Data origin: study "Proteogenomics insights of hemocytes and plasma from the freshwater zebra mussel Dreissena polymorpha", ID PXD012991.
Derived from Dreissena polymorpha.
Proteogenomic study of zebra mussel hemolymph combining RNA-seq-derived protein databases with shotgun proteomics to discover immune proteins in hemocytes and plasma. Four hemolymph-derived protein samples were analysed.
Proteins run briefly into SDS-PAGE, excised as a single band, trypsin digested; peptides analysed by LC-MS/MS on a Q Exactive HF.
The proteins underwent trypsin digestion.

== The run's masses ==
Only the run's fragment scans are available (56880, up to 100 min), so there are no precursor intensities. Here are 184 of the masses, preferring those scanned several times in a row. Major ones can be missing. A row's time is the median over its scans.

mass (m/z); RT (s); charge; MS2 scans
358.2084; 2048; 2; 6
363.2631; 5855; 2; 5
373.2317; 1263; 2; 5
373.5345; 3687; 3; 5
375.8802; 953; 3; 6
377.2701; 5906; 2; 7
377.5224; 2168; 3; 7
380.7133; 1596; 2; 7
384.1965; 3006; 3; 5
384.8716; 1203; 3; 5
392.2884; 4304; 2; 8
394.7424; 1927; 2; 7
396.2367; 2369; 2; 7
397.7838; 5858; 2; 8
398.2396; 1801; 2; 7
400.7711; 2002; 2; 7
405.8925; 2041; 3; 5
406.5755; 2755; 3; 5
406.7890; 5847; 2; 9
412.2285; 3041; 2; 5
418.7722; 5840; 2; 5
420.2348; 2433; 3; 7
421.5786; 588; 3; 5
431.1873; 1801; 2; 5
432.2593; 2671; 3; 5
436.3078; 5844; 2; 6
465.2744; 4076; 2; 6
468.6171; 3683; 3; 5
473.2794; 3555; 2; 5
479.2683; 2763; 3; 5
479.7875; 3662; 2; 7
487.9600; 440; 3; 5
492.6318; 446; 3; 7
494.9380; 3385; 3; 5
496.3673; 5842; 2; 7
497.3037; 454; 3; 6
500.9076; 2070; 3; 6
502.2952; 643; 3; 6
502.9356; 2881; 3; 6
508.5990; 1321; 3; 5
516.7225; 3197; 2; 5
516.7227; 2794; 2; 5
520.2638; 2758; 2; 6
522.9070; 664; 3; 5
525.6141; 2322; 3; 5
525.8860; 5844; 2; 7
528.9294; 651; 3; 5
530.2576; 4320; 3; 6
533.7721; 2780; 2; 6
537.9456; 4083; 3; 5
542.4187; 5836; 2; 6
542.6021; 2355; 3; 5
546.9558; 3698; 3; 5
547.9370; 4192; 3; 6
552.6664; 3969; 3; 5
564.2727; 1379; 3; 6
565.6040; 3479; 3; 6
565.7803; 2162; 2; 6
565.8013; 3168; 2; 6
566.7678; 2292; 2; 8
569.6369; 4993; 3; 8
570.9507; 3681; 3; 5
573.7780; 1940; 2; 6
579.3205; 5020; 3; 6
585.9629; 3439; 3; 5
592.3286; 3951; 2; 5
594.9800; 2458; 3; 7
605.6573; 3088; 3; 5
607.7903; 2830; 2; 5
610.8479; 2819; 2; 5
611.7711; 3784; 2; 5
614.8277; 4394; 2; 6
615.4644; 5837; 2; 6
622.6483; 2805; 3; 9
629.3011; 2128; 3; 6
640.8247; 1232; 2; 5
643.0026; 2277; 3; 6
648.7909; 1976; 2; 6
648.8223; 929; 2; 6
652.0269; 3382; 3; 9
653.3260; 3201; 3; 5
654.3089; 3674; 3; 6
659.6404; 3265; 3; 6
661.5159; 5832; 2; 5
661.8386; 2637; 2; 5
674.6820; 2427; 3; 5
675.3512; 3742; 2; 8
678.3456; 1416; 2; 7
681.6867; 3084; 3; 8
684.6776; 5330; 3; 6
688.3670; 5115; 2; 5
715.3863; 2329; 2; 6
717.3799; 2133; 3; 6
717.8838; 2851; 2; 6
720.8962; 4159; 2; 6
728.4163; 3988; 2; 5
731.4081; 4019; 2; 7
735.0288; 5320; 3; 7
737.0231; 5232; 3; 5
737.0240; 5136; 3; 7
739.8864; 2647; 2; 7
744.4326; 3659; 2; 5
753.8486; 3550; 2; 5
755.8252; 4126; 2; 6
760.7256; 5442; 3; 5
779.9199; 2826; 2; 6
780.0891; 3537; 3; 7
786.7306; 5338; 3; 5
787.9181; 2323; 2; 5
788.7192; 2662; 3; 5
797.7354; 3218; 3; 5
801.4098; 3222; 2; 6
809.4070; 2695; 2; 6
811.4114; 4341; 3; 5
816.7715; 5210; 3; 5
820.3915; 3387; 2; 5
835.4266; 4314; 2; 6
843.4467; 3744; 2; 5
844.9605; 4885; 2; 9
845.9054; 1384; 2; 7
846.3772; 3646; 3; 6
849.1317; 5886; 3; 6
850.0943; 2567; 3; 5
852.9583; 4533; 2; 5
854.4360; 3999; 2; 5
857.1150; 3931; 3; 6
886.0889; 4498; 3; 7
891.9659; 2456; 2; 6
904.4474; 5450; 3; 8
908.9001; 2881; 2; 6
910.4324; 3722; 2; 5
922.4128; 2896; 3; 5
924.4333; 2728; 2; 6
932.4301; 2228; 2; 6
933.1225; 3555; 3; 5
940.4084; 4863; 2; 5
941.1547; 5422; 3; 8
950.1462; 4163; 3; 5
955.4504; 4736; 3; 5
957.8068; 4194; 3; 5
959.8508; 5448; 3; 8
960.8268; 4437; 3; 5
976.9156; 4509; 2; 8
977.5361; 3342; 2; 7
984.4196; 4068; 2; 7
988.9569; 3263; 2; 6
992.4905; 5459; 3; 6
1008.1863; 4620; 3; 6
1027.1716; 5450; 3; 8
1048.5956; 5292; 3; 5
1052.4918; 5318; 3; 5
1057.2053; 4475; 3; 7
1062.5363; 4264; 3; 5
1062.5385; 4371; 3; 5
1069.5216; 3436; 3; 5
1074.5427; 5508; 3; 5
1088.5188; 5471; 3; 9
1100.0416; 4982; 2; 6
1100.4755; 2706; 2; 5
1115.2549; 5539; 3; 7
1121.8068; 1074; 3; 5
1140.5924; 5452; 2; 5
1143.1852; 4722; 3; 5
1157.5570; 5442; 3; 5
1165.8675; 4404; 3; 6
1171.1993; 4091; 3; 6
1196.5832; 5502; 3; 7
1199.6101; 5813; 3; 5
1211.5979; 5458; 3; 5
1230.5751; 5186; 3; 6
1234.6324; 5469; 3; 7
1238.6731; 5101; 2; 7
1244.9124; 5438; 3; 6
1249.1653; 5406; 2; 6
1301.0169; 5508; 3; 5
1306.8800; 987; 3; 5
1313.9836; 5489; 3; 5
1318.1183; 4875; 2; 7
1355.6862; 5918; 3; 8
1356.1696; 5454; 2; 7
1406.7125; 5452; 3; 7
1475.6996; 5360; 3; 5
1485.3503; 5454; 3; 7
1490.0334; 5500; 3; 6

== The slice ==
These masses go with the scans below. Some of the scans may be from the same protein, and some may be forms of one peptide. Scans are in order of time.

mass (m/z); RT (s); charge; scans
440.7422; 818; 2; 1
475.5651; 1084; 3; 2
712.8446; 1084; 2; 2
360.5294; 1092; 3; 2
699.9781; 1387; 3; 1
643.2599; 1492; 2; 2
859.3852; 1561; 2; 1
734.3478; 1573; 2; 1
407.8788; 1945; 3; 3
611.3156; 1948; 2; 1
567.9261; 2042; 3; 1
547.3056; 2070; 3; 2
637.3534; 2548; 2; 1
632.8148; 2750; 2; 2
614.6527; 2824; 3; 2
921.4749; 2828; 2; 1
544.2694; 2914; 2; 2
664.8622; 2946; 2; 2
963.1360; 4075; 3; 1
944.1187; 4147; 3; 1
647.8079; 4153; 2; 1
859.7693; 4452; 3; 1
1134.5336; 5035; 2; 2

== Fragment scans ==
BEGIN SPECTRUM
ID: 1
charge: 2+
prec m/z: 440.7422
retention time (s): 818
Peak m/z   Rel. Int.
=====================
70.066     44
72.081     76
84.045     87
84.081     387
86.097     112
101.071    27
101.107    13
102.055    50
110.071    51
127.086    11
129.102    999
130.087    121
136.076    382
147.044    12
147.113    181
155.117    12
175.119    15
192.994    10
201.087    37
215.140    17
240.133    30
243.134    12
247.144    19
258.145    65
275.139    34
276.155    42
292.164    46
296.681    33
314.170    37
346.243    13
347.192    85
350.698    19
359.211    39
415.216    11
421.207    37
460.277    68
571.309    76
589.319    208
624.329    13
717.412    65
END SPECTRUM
Annotation: Imm-E-H2O (84.045); Imm-K-NH3 (84.081); Imm-L/I (86.097); Imm-K (101.107); Imm-E (102.055); y1-H2O (129.102); y1-NH3 (130.087); Imm-Y (136.076); y1 (147.113); internal-AE (201.087); internal-EL-CO (215.140); internal-EL (243.134); y2-H2O (258.145); b2-NH3 (275.139); y2 (276.155); b2 (292.164); internal-ELA (314.170); y3 (347.192); y6-NH3 2+ (350.698); y6 2+ (359.211); b3 (421.207); y4 (460.277); y5-H2O (571.309); y5 (589.319); y6 (717.412)
Shortlist: {"YKELAEK": "99%"}
From: Protein disulfide-isomerase (DPMN_114495, A0A9D4QRL5)

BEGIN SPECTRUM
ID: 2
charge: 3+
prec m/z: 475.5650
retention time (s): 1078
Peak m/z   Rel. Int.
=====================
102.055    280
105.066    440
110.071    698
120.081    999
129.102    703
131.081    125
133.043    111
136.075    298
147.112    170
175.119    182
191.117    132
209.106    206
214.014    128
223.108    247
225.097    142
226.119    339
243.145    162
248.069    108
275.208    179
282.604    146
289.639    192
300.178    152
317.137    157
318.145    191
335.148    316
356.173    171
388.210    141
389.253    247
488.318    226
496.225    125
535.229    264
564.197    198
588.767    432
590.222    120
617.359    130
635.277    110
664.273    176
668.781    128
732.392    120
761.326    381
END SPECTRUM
Annotation: Imm-E (102.055); Imm-H (110.071); Imm-F (120.081); y1-H2O (129.102); Imm-Y (136.075); y1 (147.112); a2 (191.117); y2 (275.208); y5-H2O 2+ (300.178); b3 (356.173); y3 (389.253); y4 (488.318); y5 (617.359); y6 (732.392)
Shortlist: {"FAHSYSDEVNKK": "99%"}
From: Protein disulfide-isomerase (DPMN_114495, A0A9D4QRL5)

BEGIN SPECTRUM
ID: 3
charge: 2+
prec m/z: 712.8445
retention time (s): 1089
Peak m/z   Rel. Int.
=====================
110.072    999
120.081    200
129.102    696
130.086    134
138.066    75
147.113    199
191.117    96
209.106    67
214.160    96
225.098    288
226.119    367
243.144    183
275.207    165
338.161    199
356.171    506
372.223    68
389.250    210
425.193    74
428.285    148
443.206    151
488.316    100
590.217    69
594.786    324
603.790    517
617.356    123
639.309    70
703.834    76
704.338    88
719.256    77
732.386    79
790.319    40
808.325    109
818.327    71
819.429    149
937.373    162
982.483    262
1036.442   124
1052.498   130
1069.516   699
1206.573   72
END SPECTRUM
Same neutral mass as scan 2, in a different charge state and at about the same time. Recurring here: scan 2's b3, y1, y2, y3, y4, y5 and y6.
Annotation: Imm-H (110.072); Imm-F (120.081); y1-H2O (129.102); y1-NH3 (130.086); y1 (147.113); a2 (191.117); internal-HS (225.098); internal-NK (243.144); y2 (275.207); b3-H2O (338.161); b3 (356.171); y3-NH3 (372.223); y3 (389.250); b4-H2O (425.193); b4 (443.206); y4 (488.316); y10-H2O 2+ (594.786); y10 2+ (603.790); y5 (617.356); y11 2+ (639.309); parent-H2O 2+ (703.834); parent-H2O 2+ isotope (704.338); y6 (732.386); b7-H2O (790.319); b7 (808.325); b8 (937.373); y8 (982.483); b9 (1036.442); y9-NH3 (1052.498); y9 (1069.516); y10 (1206.573)
Shortlist: {"FAHSYSDEVNKK": "99%"}
From: Protein disulfide-isomerase (DPMN_114495, A0A9D4QRL5)

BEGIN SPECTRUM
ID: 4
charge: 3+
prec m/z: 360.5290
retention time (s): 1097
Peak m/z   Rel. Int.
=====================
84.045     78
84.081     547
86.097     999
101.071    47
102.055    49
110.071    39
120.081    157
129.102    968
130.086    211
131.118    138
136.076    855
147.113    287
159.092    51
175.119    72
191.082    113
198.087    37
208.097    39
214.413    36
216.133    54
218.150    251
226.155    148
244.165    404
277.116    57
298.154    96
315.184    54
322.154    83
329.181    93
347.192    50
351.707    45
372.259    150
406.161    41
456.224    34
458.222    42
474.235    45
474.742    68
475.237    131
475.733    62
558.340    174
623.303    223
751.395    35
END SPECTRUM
Annotation: Imm-E-H2O (84.045); Imm-K-NH3 (84.081); Imm-L/I (86.097); Imm-Q (101.071); Imm-E (102.055); Imm-F (120.081); y1-H2O (129.102); y1-NH3 (130.086); y1 (147.113); y2 (218.150); b3 (329.181); y3 (347.192); internal-FEE (406.161); y4-H2O (458.222); y8-H2O 2+ (474.742); y8-NH3 2+ (475.237); y5 (623.303); y6 (751.395)
Shortlist: {"LQSKFEEAK": "99%"}
From: Protein disulfide-isomerase (DPMN_114495, A0A9D4QRL5)

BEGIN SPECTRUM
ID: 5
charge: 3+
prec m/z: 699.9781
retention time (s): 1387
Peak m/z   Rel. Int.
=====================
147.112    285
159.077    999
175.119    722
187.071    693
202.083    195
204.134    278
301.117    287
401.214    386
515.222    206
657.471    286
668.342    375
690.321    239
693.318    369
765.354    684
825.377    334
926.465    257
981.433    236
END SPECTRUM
Annotation: -
Shortlist: unknown

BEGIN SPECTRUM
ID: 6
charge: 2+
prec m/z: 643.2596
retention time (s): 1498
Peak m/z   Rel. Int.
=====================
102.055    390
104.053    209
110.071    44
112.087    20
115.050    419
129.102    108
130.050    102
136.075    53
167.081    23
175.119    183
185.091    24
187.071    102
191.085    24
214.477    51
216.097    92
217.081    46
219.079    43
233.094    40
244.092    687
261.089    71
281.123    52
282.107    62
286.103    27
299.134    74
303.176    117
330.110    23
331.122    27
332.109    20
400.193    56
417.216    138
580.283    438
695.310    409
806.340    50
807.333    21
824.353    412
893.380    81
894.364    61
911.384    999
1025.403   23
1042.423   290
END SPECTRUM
Annotation: Imm-E (102.055); Imm-M (104.053); Imm-R-NH3 (112.087); b2 (115.050); Imm-Y (136.075); y1 (175.119); internal-GE (187.071); internal-MS-CO (191.085); a3 (216.097); internal-SE (217.081); internal-MS (219.079); internal-EM-CO (233.094); b3 (244.092); internal-EM (261.089); y3 (303.176); internal-SED (332.109); y4-NH3 (400.193); y4 (417.216); y5 (580.283); y6 (695.310); y7-H2O (806.340); y7-NH3 (807.333); y7 (824.353); y8-H2O (893.380); y8-NH3 (894.364); y8 (911.384); y9-NH3 (1025.403); y9 (1042.423)
Shortlist: {"GGEMSEDYNGAR": "99%"}
From: Protein disulfide-isomerase (DPMN_114495, A0A9D4QRL5)

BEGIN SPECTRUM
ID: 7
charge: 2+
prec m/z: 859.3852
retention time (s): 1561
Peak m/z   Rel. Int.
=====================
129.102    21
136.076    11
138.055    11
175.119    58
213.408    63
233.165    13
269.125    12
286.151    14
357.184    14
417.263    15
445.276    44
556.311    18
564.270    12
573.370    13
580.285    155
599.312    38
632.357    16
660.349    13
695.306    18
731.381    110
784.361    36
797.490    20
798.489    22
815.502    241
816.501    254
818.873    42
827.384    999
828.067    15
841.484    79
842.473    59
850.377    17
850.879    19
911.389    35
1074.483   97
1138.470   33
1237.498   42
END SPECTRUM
Compared with scan 6, the neutral mass is about 432.25 Da heavier. The peaks in common include that scan's y1, y5, y6 and y8.
Annotation: Imm-Y (136.076); y1 (175.119); a2 (233.165); y3-NH3 (286.151); b3 (417.263); y5 (580.285); a6 (632.357); b6 (660.349); y6 (695.306); parent-CH4SO 2+ (827.384); parent-H2O 2+ (850.377); parent-NH3 2+ (850.879); y8 (911.389); b10-CH4SO (1074.483); b10 (1138.470)
Shortlist: {"IFRGGEM[Oxidation]SEDYNGAR": "90%"}
From: Protein disulfide-isomerase (DPMN_114495, A0A9D4QRL5)

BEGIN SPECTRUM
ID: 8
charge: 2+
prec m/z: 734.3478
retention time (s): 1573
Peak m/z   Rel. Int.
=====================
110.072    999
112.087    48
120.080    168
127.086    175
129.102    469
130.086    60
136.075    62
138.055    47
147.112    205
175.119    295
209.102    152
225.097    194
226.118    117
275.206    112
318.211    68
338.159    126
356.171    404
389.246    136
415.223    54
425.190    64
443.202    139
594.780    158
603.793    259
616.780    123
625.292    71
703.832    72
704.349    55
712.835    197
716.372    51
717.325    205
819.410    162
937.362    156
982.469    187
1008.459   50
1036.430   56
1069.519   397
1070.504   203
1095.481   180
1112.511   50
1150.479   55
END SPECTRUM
Compared with scan 3, the neutral mass is about 43.01 Da heavier. Shared peaks include that scan's b3, b4, b8, b9 and y1. Moved by the same mass, divided by the ion's charge: that scan's y2 to 318.211, y9 to 1112.511, y10 2+ to 625.292.
Annotation: Imm-H (110.072); Imm-F (120.080); y1-H2O (129.102); y1-NH3 (130.086); Imm-Y (136.075); y1 (147.112); internal-AH (209.102); internal-HS (225.097); y2 (318.211); b3-H2O (338.159); b3 (356.171); y3-NH3 (415.223); b4-H2O (425.190); b4 (443.202); y10-NH3 2+ (616.780); y10 2+ (625.292); b8 (937.362); y8-NH3 (1008.459); b9 (1036.430); y9-NH3 (1095.481); y9 (1112.511); b10 (1150.479)
Shortlist: {"FAHSYSDEVNK[Carbamyl]K": "90%"}
From: Protein disulfide-isomerase (DPMN_114495, A0A9D4QRL5)

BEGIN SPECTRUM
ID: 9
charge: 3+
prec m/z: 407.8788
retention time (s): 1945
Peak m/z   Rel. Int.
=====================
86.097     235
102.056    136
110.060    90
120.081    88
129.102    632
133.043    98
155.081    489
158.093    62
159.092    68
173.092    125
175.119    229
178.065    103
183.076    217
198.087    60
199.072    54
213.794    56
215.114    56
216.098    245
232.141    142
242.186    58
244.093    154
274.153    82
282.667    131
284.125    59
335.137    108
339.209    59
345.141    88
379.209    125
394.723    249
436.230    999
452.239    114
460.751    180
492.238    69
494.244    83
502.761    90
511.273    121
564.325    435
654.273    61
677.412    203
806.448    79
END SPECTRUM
Annotation: Imm-L/I (86.097); a1 (102.056); Imm-F (120.081); y1-NH3 (158.093); a2 (173.092); y1 (175.119); b2-H2O (183.076); internal-TN-H2O (198.087); y2-NH3 (215.114); internal-TN (216.098); y2 (232.141); internal-LK (242.186); internal-NE (244.093); y5-NH3 2+ (274.153); y5 2+ (282.667); b3-H2O (284.125); y6 2+ (339.209); internal-TNE (345.141); y3 (379.209); y7-H2O 2+ (394.723); y4 (436.230); y8-NH3 2+ (452.239); y8 2+ (460.751); y9-NH3 2+ (502.761); y9 2+ (511.273); y5 (564.325); y6 (677.412); y7 (806.448)
Shortlist: {"EATNELKGFGR": "99%"}
From: Protein disulfide-isomerase (DPMN_114495, A0A9D4QRL5)

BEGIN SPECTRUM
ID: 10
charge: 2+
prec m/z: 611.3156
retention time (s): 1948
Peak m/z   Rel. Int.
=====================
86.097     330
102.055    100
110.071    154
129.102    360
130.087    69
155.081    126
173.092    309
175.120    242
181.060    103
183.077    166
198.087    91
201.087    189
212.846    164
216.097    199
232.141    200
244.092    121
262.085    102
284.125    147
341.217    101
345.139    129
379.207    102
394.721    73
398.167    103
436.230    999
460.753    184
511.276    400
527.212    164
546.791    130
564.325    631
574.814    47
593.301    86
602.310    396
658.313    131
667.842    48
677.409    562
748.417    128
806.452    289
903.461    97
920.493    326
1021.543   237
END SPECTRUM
Same neutral mass as scan 9, in a different charge state and at about the same time. Recurring here: that scan's y2, y3, y4, y5, y6, y7, y8 2+ and y9 2+.
Annotation: Imm-L/I (86.097); a1 (102.055); a2 (173.092); y1 (175.120); b2-H2O (183.077); internal-TN-H2O (198.087); b2 (201.087); internal-TN (216.097); y2 (232.141); internal-NE (244.092); b3-H2O (284.125); internal-TNE (345.139); y3 (379.207); y7-H2O 2+ (394.721); b4-H2O (398.167); y4 (436.230); y8 2+ (460.753); y9 2+ (511.276); b5-H2O (527.212); y10 2+ (546.791); y5 (564.325); parent-H2O 2+ (602.310); y6 (677.409); y7 (806.452); y8-NH3 (903.461); y8 (920.493); y9 (1021.543)
Shortlist: {"EATNELKGFGR": "99%"}
From: Protein disulfide-isomerase (DPMN_114495, A0A9D4QRL5)

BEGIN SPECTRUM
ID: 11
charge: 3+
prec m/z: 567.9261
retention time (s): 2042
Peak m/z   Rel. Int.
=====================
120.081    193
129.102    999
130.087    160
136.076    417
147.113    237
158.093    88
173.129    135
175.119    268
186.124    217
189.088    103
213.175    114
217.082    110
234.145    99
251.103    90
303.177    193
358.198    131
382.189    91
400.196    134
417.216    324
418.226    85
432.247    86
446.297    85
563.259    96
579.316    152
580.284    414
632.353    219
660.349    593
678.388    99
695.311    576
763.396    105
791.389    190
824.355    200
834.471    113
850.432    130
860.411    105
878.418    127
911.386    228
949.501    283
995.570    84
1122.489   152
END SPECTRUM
Against scan 7, the neutral mass is about 16.00 Da lighter. Shared peaks include that scan's b6, y1, y5, y6 and y8. Shifted by that mass: that scan's b10 to 1122.489.
Annotation: Imm-F (120.081); Imm-Y (136.076); y1-NH3 (158.093); y1 (175.119); internal-SE-CO (189.088); internal-SE (217.082); y3 (303.177); y4-NH3 (400.196); y4 (417.216); y5-NH3 (563.259); y5 (580.284); a6 (632.353); b6 (660.349); y6 (695.311); a7 (763.396); b7 (791.389); y7 (824.355); b8-H2O (860.411); b8 (878.418); y8 (911.386); b10 (1122.489)
Shortlist: {"IFRGGEMSEDYNGAR": "99%"}
From: Protein disulfide-isomerase (DPMN_114495, A0A9D4QRL5)

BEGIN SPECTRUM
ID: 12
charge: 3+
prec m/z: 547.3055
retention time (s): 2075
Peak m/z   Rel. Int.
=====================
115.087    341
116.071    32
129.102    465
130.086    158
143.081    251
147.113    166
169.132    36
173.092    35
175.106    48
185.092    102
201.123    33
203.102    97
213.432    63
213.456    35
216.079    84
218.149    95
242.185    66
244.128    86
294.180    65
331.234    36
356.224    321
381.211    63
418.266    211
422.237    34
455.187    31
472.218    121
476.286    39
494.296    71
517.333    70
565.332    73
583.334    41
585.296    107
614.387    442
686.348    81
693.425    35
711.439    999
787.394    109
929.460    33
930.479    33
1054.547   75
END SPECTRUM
Annotation: a2 (115.087); y1-H2O (129.102); y1-NH3 (130.086); b2 (143.081); y1 (147.113); internal-AT (173.092); internal-TT-CO (175.106); internal-TT-H2O (185.092); y2-NH3 (201.123); internal-TT (203.102); y2 (218.149); internal-LK (242.185); b3 (244.128); internal-PPV (294.180); y3 (331.234); y7 2+ (356.224); internal-PPVS (381.211); y4 (418.266); internal-KNND (472.218); internal-PPVSL (494.296); y5 (517.333); internal-PPVSLA (565.332); y6 (614.387); y7-H2O (693.425); y7 (711.439); b9 (929.460); y10 (1054.547)
Shortlist: {"AATTLKNNDPPVSLAK": "99%"}
From: Protein disulfide-isomerase (DPMN_114495, A0A9D4QRL5)

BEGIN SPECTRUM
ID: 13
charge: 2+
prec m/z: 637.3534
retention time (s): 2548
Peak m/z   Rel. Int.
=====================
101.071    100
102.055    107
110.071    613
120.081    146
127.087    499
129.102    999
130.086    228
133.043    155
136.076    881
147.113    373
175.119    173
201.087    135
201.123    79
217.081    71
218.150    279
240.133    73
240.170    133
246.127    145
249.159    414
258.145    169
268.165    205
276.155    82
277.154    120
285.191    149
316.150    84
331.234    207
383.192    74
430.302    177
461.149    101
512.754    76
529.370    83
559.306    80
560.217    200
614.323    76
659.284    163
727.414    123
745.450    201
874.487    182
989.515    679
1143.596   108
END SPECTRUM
Annotation: Imm-E (102.055); y1-H2O (129.102); y1-NH3 (130.086); y1 (147.113); y2-NH3 (201.123); y2 (218.150); b2-NH3 (268.165); b2 (285.191); internal-SEV (316.150); y3 (331.234); b3-NH3 (383.192); y4 (430.302); internal-DESE (461.149); y5 (529.370); y7 (745.450); y8 (874.487); y9 (989.515); y10-NH3 (1143.596)
Shortlist: {"LK[Carbamyl]DESEVVIAK": "65%", "[Carbamyl]-LKDESEVVIAK": "25%"}
From: Protein disulfide-isomerase (DPMN_114495, A0A9D4QRL5)

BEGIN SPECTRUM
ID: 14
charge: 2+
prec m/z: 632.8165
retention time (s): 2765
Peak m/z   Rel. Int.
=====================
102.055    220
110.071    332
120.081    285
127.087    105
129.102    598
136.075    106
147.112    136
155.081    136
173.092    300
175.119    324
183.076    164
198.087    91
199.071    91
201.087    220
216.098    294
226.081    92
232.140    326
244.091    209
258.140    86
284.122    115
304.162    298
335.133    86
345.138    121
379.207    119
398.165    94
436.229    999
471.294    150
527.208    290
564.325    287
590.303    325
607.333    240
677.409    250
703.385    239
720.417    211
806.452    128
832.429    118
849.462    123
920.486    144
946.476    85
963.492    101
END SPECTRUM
Compared with scan 10, this peptide measures about 43.00 Da heavier. Recurring here: that scan's b2, y1, y2, y3 and y4. Shifted by that mass: that scan's y5 to 607.333, y6 to 720.417, y7 to 849.462, y8 to 963.492.
Annotation: a1 (102.055); Imm-F (120.081); a2 (173.092); y1 (175.119); b2-H2O (183.076); internal-TN-H2O (198.087); b2 (201.087); internal-TN (216.098); internal-NE-H2O (226.081); y2 (232.140); internal-NE (244.091); b3-H2O (284.122); internal-TNE (345.138); y3 (379.207); b4-H2O (398.165); y4 (436.229); b5-H2O (527.208); y5-NH3 (590.303); y5 (607.333); y6-NH3 (703.385); y6 (720.417); y7-NH3 (832.429); y7 (849.462); y8-NH3 (946.476); y8 (963.492)
Shortlist: {"EATNELK[Carbamyl]GFGR": "90%"}
From: Protein disulfide-isomerase (DPMN_114495, A0A9D4QRL5)

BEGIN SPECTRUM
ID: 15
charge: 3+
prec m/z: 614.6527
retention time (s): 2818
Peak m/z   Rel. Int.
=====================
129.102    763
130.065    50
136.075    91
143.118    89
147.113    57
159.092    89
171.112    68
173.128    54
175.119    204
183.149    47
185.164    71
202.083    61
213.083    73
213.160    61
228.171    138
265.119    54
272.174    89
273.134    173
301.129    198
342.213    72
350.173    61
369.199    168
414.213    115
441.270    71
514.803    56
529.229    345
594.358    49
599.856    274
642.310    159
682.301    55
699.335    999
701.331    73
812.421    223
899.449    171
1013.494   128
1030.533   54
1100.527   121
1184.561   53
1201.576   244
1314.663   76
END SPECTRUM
Annotation: internal-LG-CO (143.118); Imm-W (159.092); internal-LG (171.112); y1 (175.119); internal-SN (202.083); b2 (228.171); y4 2+ (265.119); internal-NW-CO (273.134); internal-NW (301.129); b3 (342.213); y6 2+ (350.173); y3 (369.199); internal-NWI (414.213); y4 (529.229); y5 (642.310); y6 (699.335); y7 (812.421); y8 (899.449); y9 (1013.494); b9 (1030.533); y10 (1100.527); y11 (1201.576); y12 (1314.663)
Shortlist: {"VKNWITSNSLGLC[Carbamidomethyl]GHR": "99%"}
From: Protein disulfide-isomerase (DPMN_114495, A0A9D4QRL5)

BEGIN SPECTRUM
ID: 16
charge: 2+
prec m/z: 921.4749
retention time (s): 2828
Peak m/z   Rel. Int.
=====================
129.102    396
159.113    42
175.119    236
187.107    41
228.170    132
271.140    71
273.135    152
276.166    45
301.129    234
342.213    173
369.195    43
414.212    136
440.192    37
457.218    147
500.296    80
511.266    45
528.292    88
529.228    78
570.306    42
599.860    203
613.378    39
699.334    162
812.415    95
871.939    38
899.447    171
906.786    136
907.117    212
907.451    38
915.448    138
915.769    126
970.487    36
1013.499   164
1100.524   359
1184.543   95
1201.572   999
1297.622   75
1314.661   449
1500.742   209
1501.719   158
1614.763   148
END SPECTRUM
Same neutral mass as scan 15, at another charge and at about the same time. Recurring here: scan 15's y4, y6, y7, y8, y9, y10, y11 and y12.
Annotation: y1 (175.119); b2 (228.170); internal-NW-CO (273.135); internal-NW (301.129); b3 (342.213); y3 (369.195); internal-NWI (414.212); a4 (500.296); b4-NH3 (511.266); b4 (528.292); y4 (529.228); y6 (699.334); y7 (812.415); y15 2+ (871.939); y8 (899.447); y9 (1013.499); y10 (1100.524); y11-NH3 (1184.543); y11 (1201.572); y12-NH3 (1297.622); y12 (1314.661); y13 (1500.742); y14 (1614.763)
Shortlist: {"VKNWITSNSLGLC[Carbamidomethyl]GHR": "99%"}
From: Protein disulfide-isomerase (DPMN_114495, A0A9D4QRL5)

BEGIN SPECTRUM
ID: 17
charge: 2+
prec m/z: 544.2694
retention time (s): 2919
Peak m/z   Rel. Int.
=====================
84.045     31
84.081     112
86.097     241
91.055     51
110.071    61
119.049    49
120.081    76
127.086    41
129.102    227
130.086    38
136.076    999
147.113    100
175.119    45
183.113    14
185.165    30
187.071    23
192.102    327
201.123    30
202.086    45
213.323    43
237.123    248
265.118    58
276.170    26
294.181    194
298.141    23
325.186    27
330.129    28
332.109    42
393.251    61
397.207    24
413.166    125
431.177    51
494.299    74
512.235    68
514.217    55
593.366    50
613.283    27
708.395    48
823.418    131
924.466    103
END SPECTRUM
Annotation: Imm-K-NH3 (84.081); Imm-F (120.081); y1-H2O (129.102); y1-NH3 (130.086); Imm-Y (136.076); y1 (147.113); internal-VT-H2O (183.113); internal-VT (201.123); a2 (237.123); b2 (265.118); y2-H2O (276.170); y2 (294.181); internal-DDV (330.129); internal-TDD (332.109); y3 (393.251); internal-TDDV (431.177); y4 (494.299); y5 (593.366); y6 (708.395); y7 (823.418); y8 (924.466)
Shortlist: {"YTDDVTVFK": "99%"}
From: Protein disulfide-isomerase (DPMN_114495, A0A9D4QRL5)

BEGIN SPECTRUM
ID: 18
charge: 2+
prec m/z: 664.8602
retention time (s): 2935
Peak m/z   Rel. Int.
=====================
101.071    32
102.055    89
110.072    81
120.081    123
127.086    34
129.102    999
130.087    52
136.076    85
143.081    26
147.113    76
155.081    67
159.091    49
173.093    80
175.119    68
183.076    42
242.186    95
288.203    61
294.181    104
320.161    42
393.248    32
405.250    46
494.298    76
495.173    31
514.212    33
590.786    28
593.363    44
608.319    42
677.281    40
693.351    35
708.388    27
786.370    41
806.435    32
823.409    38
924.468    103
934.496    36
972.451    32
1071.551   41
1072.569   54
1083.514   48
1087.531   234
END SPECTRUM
Against scan 17, this peptide measures about 241.18 Da heavier. Recurring here: that scan's y1, y2, y3, y4, y5, y6, y7 and y8.
Annotation: Imm-F (120.081); y1-H2O (129.102); y1-NH3 (130.087); Imm-Y (136.076); y1 (147.113); b2 (242.186); y2 (294.181); y3 (393.248); b3 (405.250); y4 (494.298); internal-YTDD (495.173); y5 (593.363); y10 2+ (608.319); y6 (708.388); y7 (823.409); y8 (924.468); y9 (1087.531)
Shortlist: {"LKYTDDVTVFK": "99%"}
From: Protein disulfide-isomerase (DPMN_114495, A0A9D4QRL5)

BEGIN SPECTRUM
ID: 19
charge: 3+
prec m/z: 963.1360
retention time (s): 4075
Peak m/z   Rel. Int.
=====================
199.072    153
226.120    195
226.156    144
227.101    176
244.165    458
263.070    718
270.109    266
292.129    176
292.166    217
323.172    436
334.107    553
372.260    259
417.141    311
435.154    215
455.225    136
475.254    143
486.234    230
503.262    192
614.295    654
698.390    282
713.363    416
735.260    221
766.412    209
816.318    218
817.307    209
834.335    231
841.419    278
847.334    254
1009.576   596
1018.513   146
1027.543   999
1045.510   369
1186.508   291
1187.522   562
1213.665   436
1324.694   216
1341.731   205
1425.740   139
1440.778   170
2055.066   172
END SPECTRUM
Annotation: b2-CH4SO (199.072); internal-PQ (226.120); y2-H2O (226.156); y2 (244.165); b2 (263.070); b3-CH4SO (270.109); internal-QY (292.129); internal-YK (292.166); internal-PPQ (323.172); b3 (334.107); y3 (372.260); b4-H2O (417.141); b4 (435.154); internal-PTIY (475.254); internal-PPQY (486.234); internal-PPQYQ (614.295); y5 (698.390); internal-PPQYQV (713.363); b7 (735.260); internal-PTIYYK (766.412); b8-H2O (816.318); b8-NH3 (817.307); b8 (834.335); y8 (1009.576); y17 2+ (1027.543); y10 (1213.665); y11-NH3 (1324.694); y11 (1341.731); y12 (1440.778)
Shortlist: {"M[Oxidation]DATANDVPPQYQVQGFPTIYYKPK": "99%"}
From: Protein disulfide-isomerase (DPMN_114495, A0A9D4QRL5)

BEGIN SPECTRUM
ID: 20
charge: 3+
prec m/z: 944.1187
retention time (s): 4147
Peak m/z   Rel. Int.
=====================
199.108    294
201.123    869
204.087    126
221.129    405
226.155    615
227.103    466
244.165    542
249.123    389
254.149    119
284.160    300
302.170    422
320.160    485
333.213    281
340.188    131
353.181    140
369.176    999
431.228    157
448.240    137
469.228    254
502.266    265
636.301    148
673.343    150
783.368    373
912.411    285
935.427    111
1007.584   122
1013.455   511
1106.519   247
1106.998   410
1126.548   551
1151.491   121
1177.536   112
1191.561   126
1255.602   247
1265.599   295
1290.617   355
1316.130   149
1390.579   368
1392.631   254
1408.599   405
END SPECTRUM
Annotation: b2 (201.123); internal-TF-CO (221.129); internal-TF (249.123); b3-H2O (284.160); b3 (302.170); internal-TFA (320.160); y3 (333.213); b4-H2O (431.228); y4 (448.240); b5-H2O (502.266); y6 (636.301); y7 (783.368); y8 (912.411); y9 (1013.455); y10 (1126.548); y21 2+ (1191.561)
Shortlist: {"TVTFAVSNKNDFNHELTEFGMDSVK": "99%"}
From: Protein disulfide-isomerase (DPMN_114495, A0A9D4QRL5)

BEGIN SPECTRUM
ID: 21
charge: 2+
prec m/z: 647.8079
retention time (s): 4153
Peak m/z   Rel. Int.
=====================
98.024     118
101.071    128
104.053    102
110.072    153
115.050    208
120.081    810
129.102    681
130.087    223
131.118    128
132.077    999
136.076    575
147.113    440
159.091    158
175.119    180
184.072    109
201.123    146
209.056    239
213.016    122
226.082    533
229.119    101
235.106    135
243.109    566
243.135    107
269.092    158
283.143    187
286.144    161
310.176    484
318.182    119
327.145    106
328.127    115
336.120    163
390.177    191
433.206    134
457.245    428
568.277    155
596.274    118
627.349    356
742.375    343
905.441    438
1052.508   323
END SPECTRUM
Annotation: Imm-Q (101.071); Imm-F (120.081); y1-H2O (129.102); y1-NH3 (130.087); Imm-Y (136.076); y1 (147.113); b2-NH3 (226.082); b2 (243.109); y2 (310.176); internal-GLF (318.182); internal-YDG (336.120); b3 (390.177); internal-DGLF (433.206); y3 (457.245); y5 (627.349); y6 (742.375); y7 (905.441); y8 (1052.508)
Shortlist: {"NQFYDGLFYK": "99%"}
From: Fibrinogen C-terminal domain-containing protein (DPMN_129873, A0A9D4H9W5)

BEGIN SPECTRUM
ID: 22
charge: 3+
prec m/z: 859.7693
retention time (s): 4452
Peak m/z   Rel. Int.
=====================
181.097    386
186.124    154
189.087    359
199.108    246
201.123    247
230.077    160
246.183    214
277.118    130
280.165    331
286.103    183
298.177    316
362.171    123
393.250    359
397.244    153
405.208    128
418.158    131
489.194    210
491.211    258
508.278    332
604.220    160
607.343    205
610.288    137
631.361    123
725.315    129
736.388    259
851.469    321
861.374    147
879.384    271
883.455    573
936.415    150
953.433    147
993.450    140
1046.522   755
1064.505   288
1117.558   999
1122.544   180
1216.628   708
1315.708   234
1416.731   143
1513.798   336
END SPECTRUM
Annotation: internal-PT-H2O (181.097); internal-GK (186.124); b2 (189.087); internal-PT (199.108); internal-TV (201.123); internal-DN (230.077); y2 (246.183); internal-FE (277.118); internal-PTV-H2O (280.165); b3-H2O (286.103); internal-PTV (298.177); internal-VDF (362.171); y3 (393.250); internal-PTVV (397.244); b4 (418.158); b5 (489.194); internal-FEVD (491.211); y4 (508.278); b6 (604.220); y5 (607.343); y6 (736.388); b8-H2O (861.374); b8 (879.384); y7 (883.455); b9 (936.415); y8 (1046.522); b10 (1064.505); y9 (1117.558); y10 (1216.628); y11 (1315.708); y12 (1416.731); y13 (1513.798)
Shortlist: {"TSDNADKFGKPTVVAYFEVDFVK": "99%"}
From: Protein disulfide-isomerase (DPMN_114495, A0A9D4QRL5)

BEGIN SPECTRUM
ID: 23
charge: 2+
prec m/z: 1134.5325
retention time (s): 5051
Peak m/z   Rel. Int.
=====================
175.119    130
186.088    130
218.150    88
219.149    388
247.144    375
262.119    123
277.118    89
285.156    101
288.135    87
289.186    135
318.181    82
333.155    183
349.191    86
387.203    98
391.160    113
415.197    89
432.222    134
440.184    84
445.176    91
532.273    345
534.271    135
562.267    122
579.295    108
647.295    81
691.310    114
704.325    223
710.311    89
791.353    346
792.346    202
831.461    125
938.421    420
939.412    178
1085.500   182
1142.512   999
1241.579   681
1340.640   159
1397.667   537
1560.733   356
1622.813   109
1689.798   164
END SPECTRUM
Annotation: internal-AN (186.088); y2 (218.150); a2 (219.149); b2 (247.144); internal-NF (262.119); internal-FE (277.118); internal-VAN (285.156); y3 (289.186); b3 (318.181); internal-ANF (333.155); internal-NFE (391.160); b4-NH3 (415.197); b4 (432.222); internal-FEY (440.184); y5 (532.273); b5-NH3 (562.267); b5 (579.295); y6 (647.295); b6-NH3 (691.310); y7 (704.325); y8 (791.353); y9 (938.421); y10 (1085.500); y11 (1142.512); y12 (1241.579); y13 (1340.640); y14 (1397.667); y15 (1560.733)
Shortlist: {"FVANFEYGVVGFFSGDNEAAK": "99%"}
From: Protein disulfide-isomerase (DPMN_114495, A0A9D4QRL5)

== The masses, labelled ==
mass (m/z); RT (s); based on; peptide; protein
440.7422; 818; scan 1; YKELAEK; Protein disulfide-isomerase (A0A9D4QRL5)
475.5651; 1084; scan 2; FAHSYSDEVNKK; Protein disulfide-isomerase (A0A9D4QRL5)
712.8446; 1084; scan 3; FAHSYSDEVNKK; Protein disulfide-isomerase (A0A9D4QRL5)
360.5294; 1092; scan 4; LQSKFEEAK; Protein disulfide-isomerase (A0A9D4QRL5)
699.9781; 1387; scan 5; unassigned; -
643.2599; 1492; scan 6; GGEMSEDYNGAR; Protein disulfide-isomerase (A0A9D4QRL5)
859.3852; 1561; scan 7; IFRGGEM[Oxidation]SEDYNGAR; Protein disulfide-isomerase (A0A9D4QRL5)
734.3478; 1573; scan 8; FAHSYSDEVNK[Carbamyl]K; Protein disulfide-isomerase (A0A9D4QRL5)
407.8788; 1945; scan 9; EATNELKGFGR; Protein disulfide-isomerase (A0A9D4QRL5)
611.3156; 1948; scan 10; EATNELKGFGR; Protein disulfide-isomerase (A0A9D4QRL5)
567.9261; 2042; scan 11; IFRGGEMSEDYNGAR; Protein disulfide-isomerase (A0A9D4QRL5)
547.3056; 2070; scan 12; AATTLKNNDPPVSLAK; Protein disulfide-isomerase (A0A9D4QRL5)
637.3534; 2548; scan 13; LK[Carbamyl]DESEVVIAK (site uncertain); Protein disulfide-isomerase (A0A9D4QRL5)
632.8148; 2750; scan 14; EATNELK[Carbamyl]GFGR; Protein disulfide-isomerase (A0A9D4QRL5)
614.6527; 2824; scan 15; VKNWITSNSLGLC[Carbamidomethyl]GHR; Protein disulfide-isomerase (A0A9D4QRL5)
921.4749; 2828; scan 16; VKNWITSNSLGLC[Carbamidomethyl]GHR; Protein disulfide-isomerase (A0A9D4QRL5)
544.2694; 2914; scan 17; YTDDVTVFK; Protein disulfide-isomerase (A0A9D4QRL5)
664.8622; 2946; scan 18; LKYTDDVTVFK; Protein disulfide-isomerase (A0A9D4QRL5)
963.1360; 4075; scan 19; M[Oxidation]DATANDVPPQYQVQGFPTIYYKPK; Protein disulfide-isomerase (A0A9D4QRL5)
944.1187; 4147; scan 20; TVTFAVSNKNDFNHELTEFGMDSVK; Protein disulfide-isomerase (A0A9D4QRL5)
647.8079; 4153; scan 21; NQFYDGLFYK; Fibrinogen C-terminal domain-containing protein (A0A9D4H9W5)
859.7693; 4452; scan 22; TSDNADKFGKPTVVAYFEVDFVK; Protein disulfide-isomerase (A0A9D4QRL5)
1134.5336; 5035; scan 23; FVANFEYGVVGFFSGDNEAAK; Protein disulfide-isomerase (A0A9D4QRL5)

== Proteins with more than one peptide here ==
- Scans 1, 2, 3, 4, 6, 7, 8, 9, 10, 11, 12, 13, 14, 15, 16, 17, 18, 19, 20, 22 and 23: 15 peptides of Protein disulfide-isomerase (DPMN_114495, A0A9D4QRL5). These scans cover residues 59-74, 97-111, 140-160, 175-186, 201-259, 284-308, 401-443 and 466-476 of its 488 residues.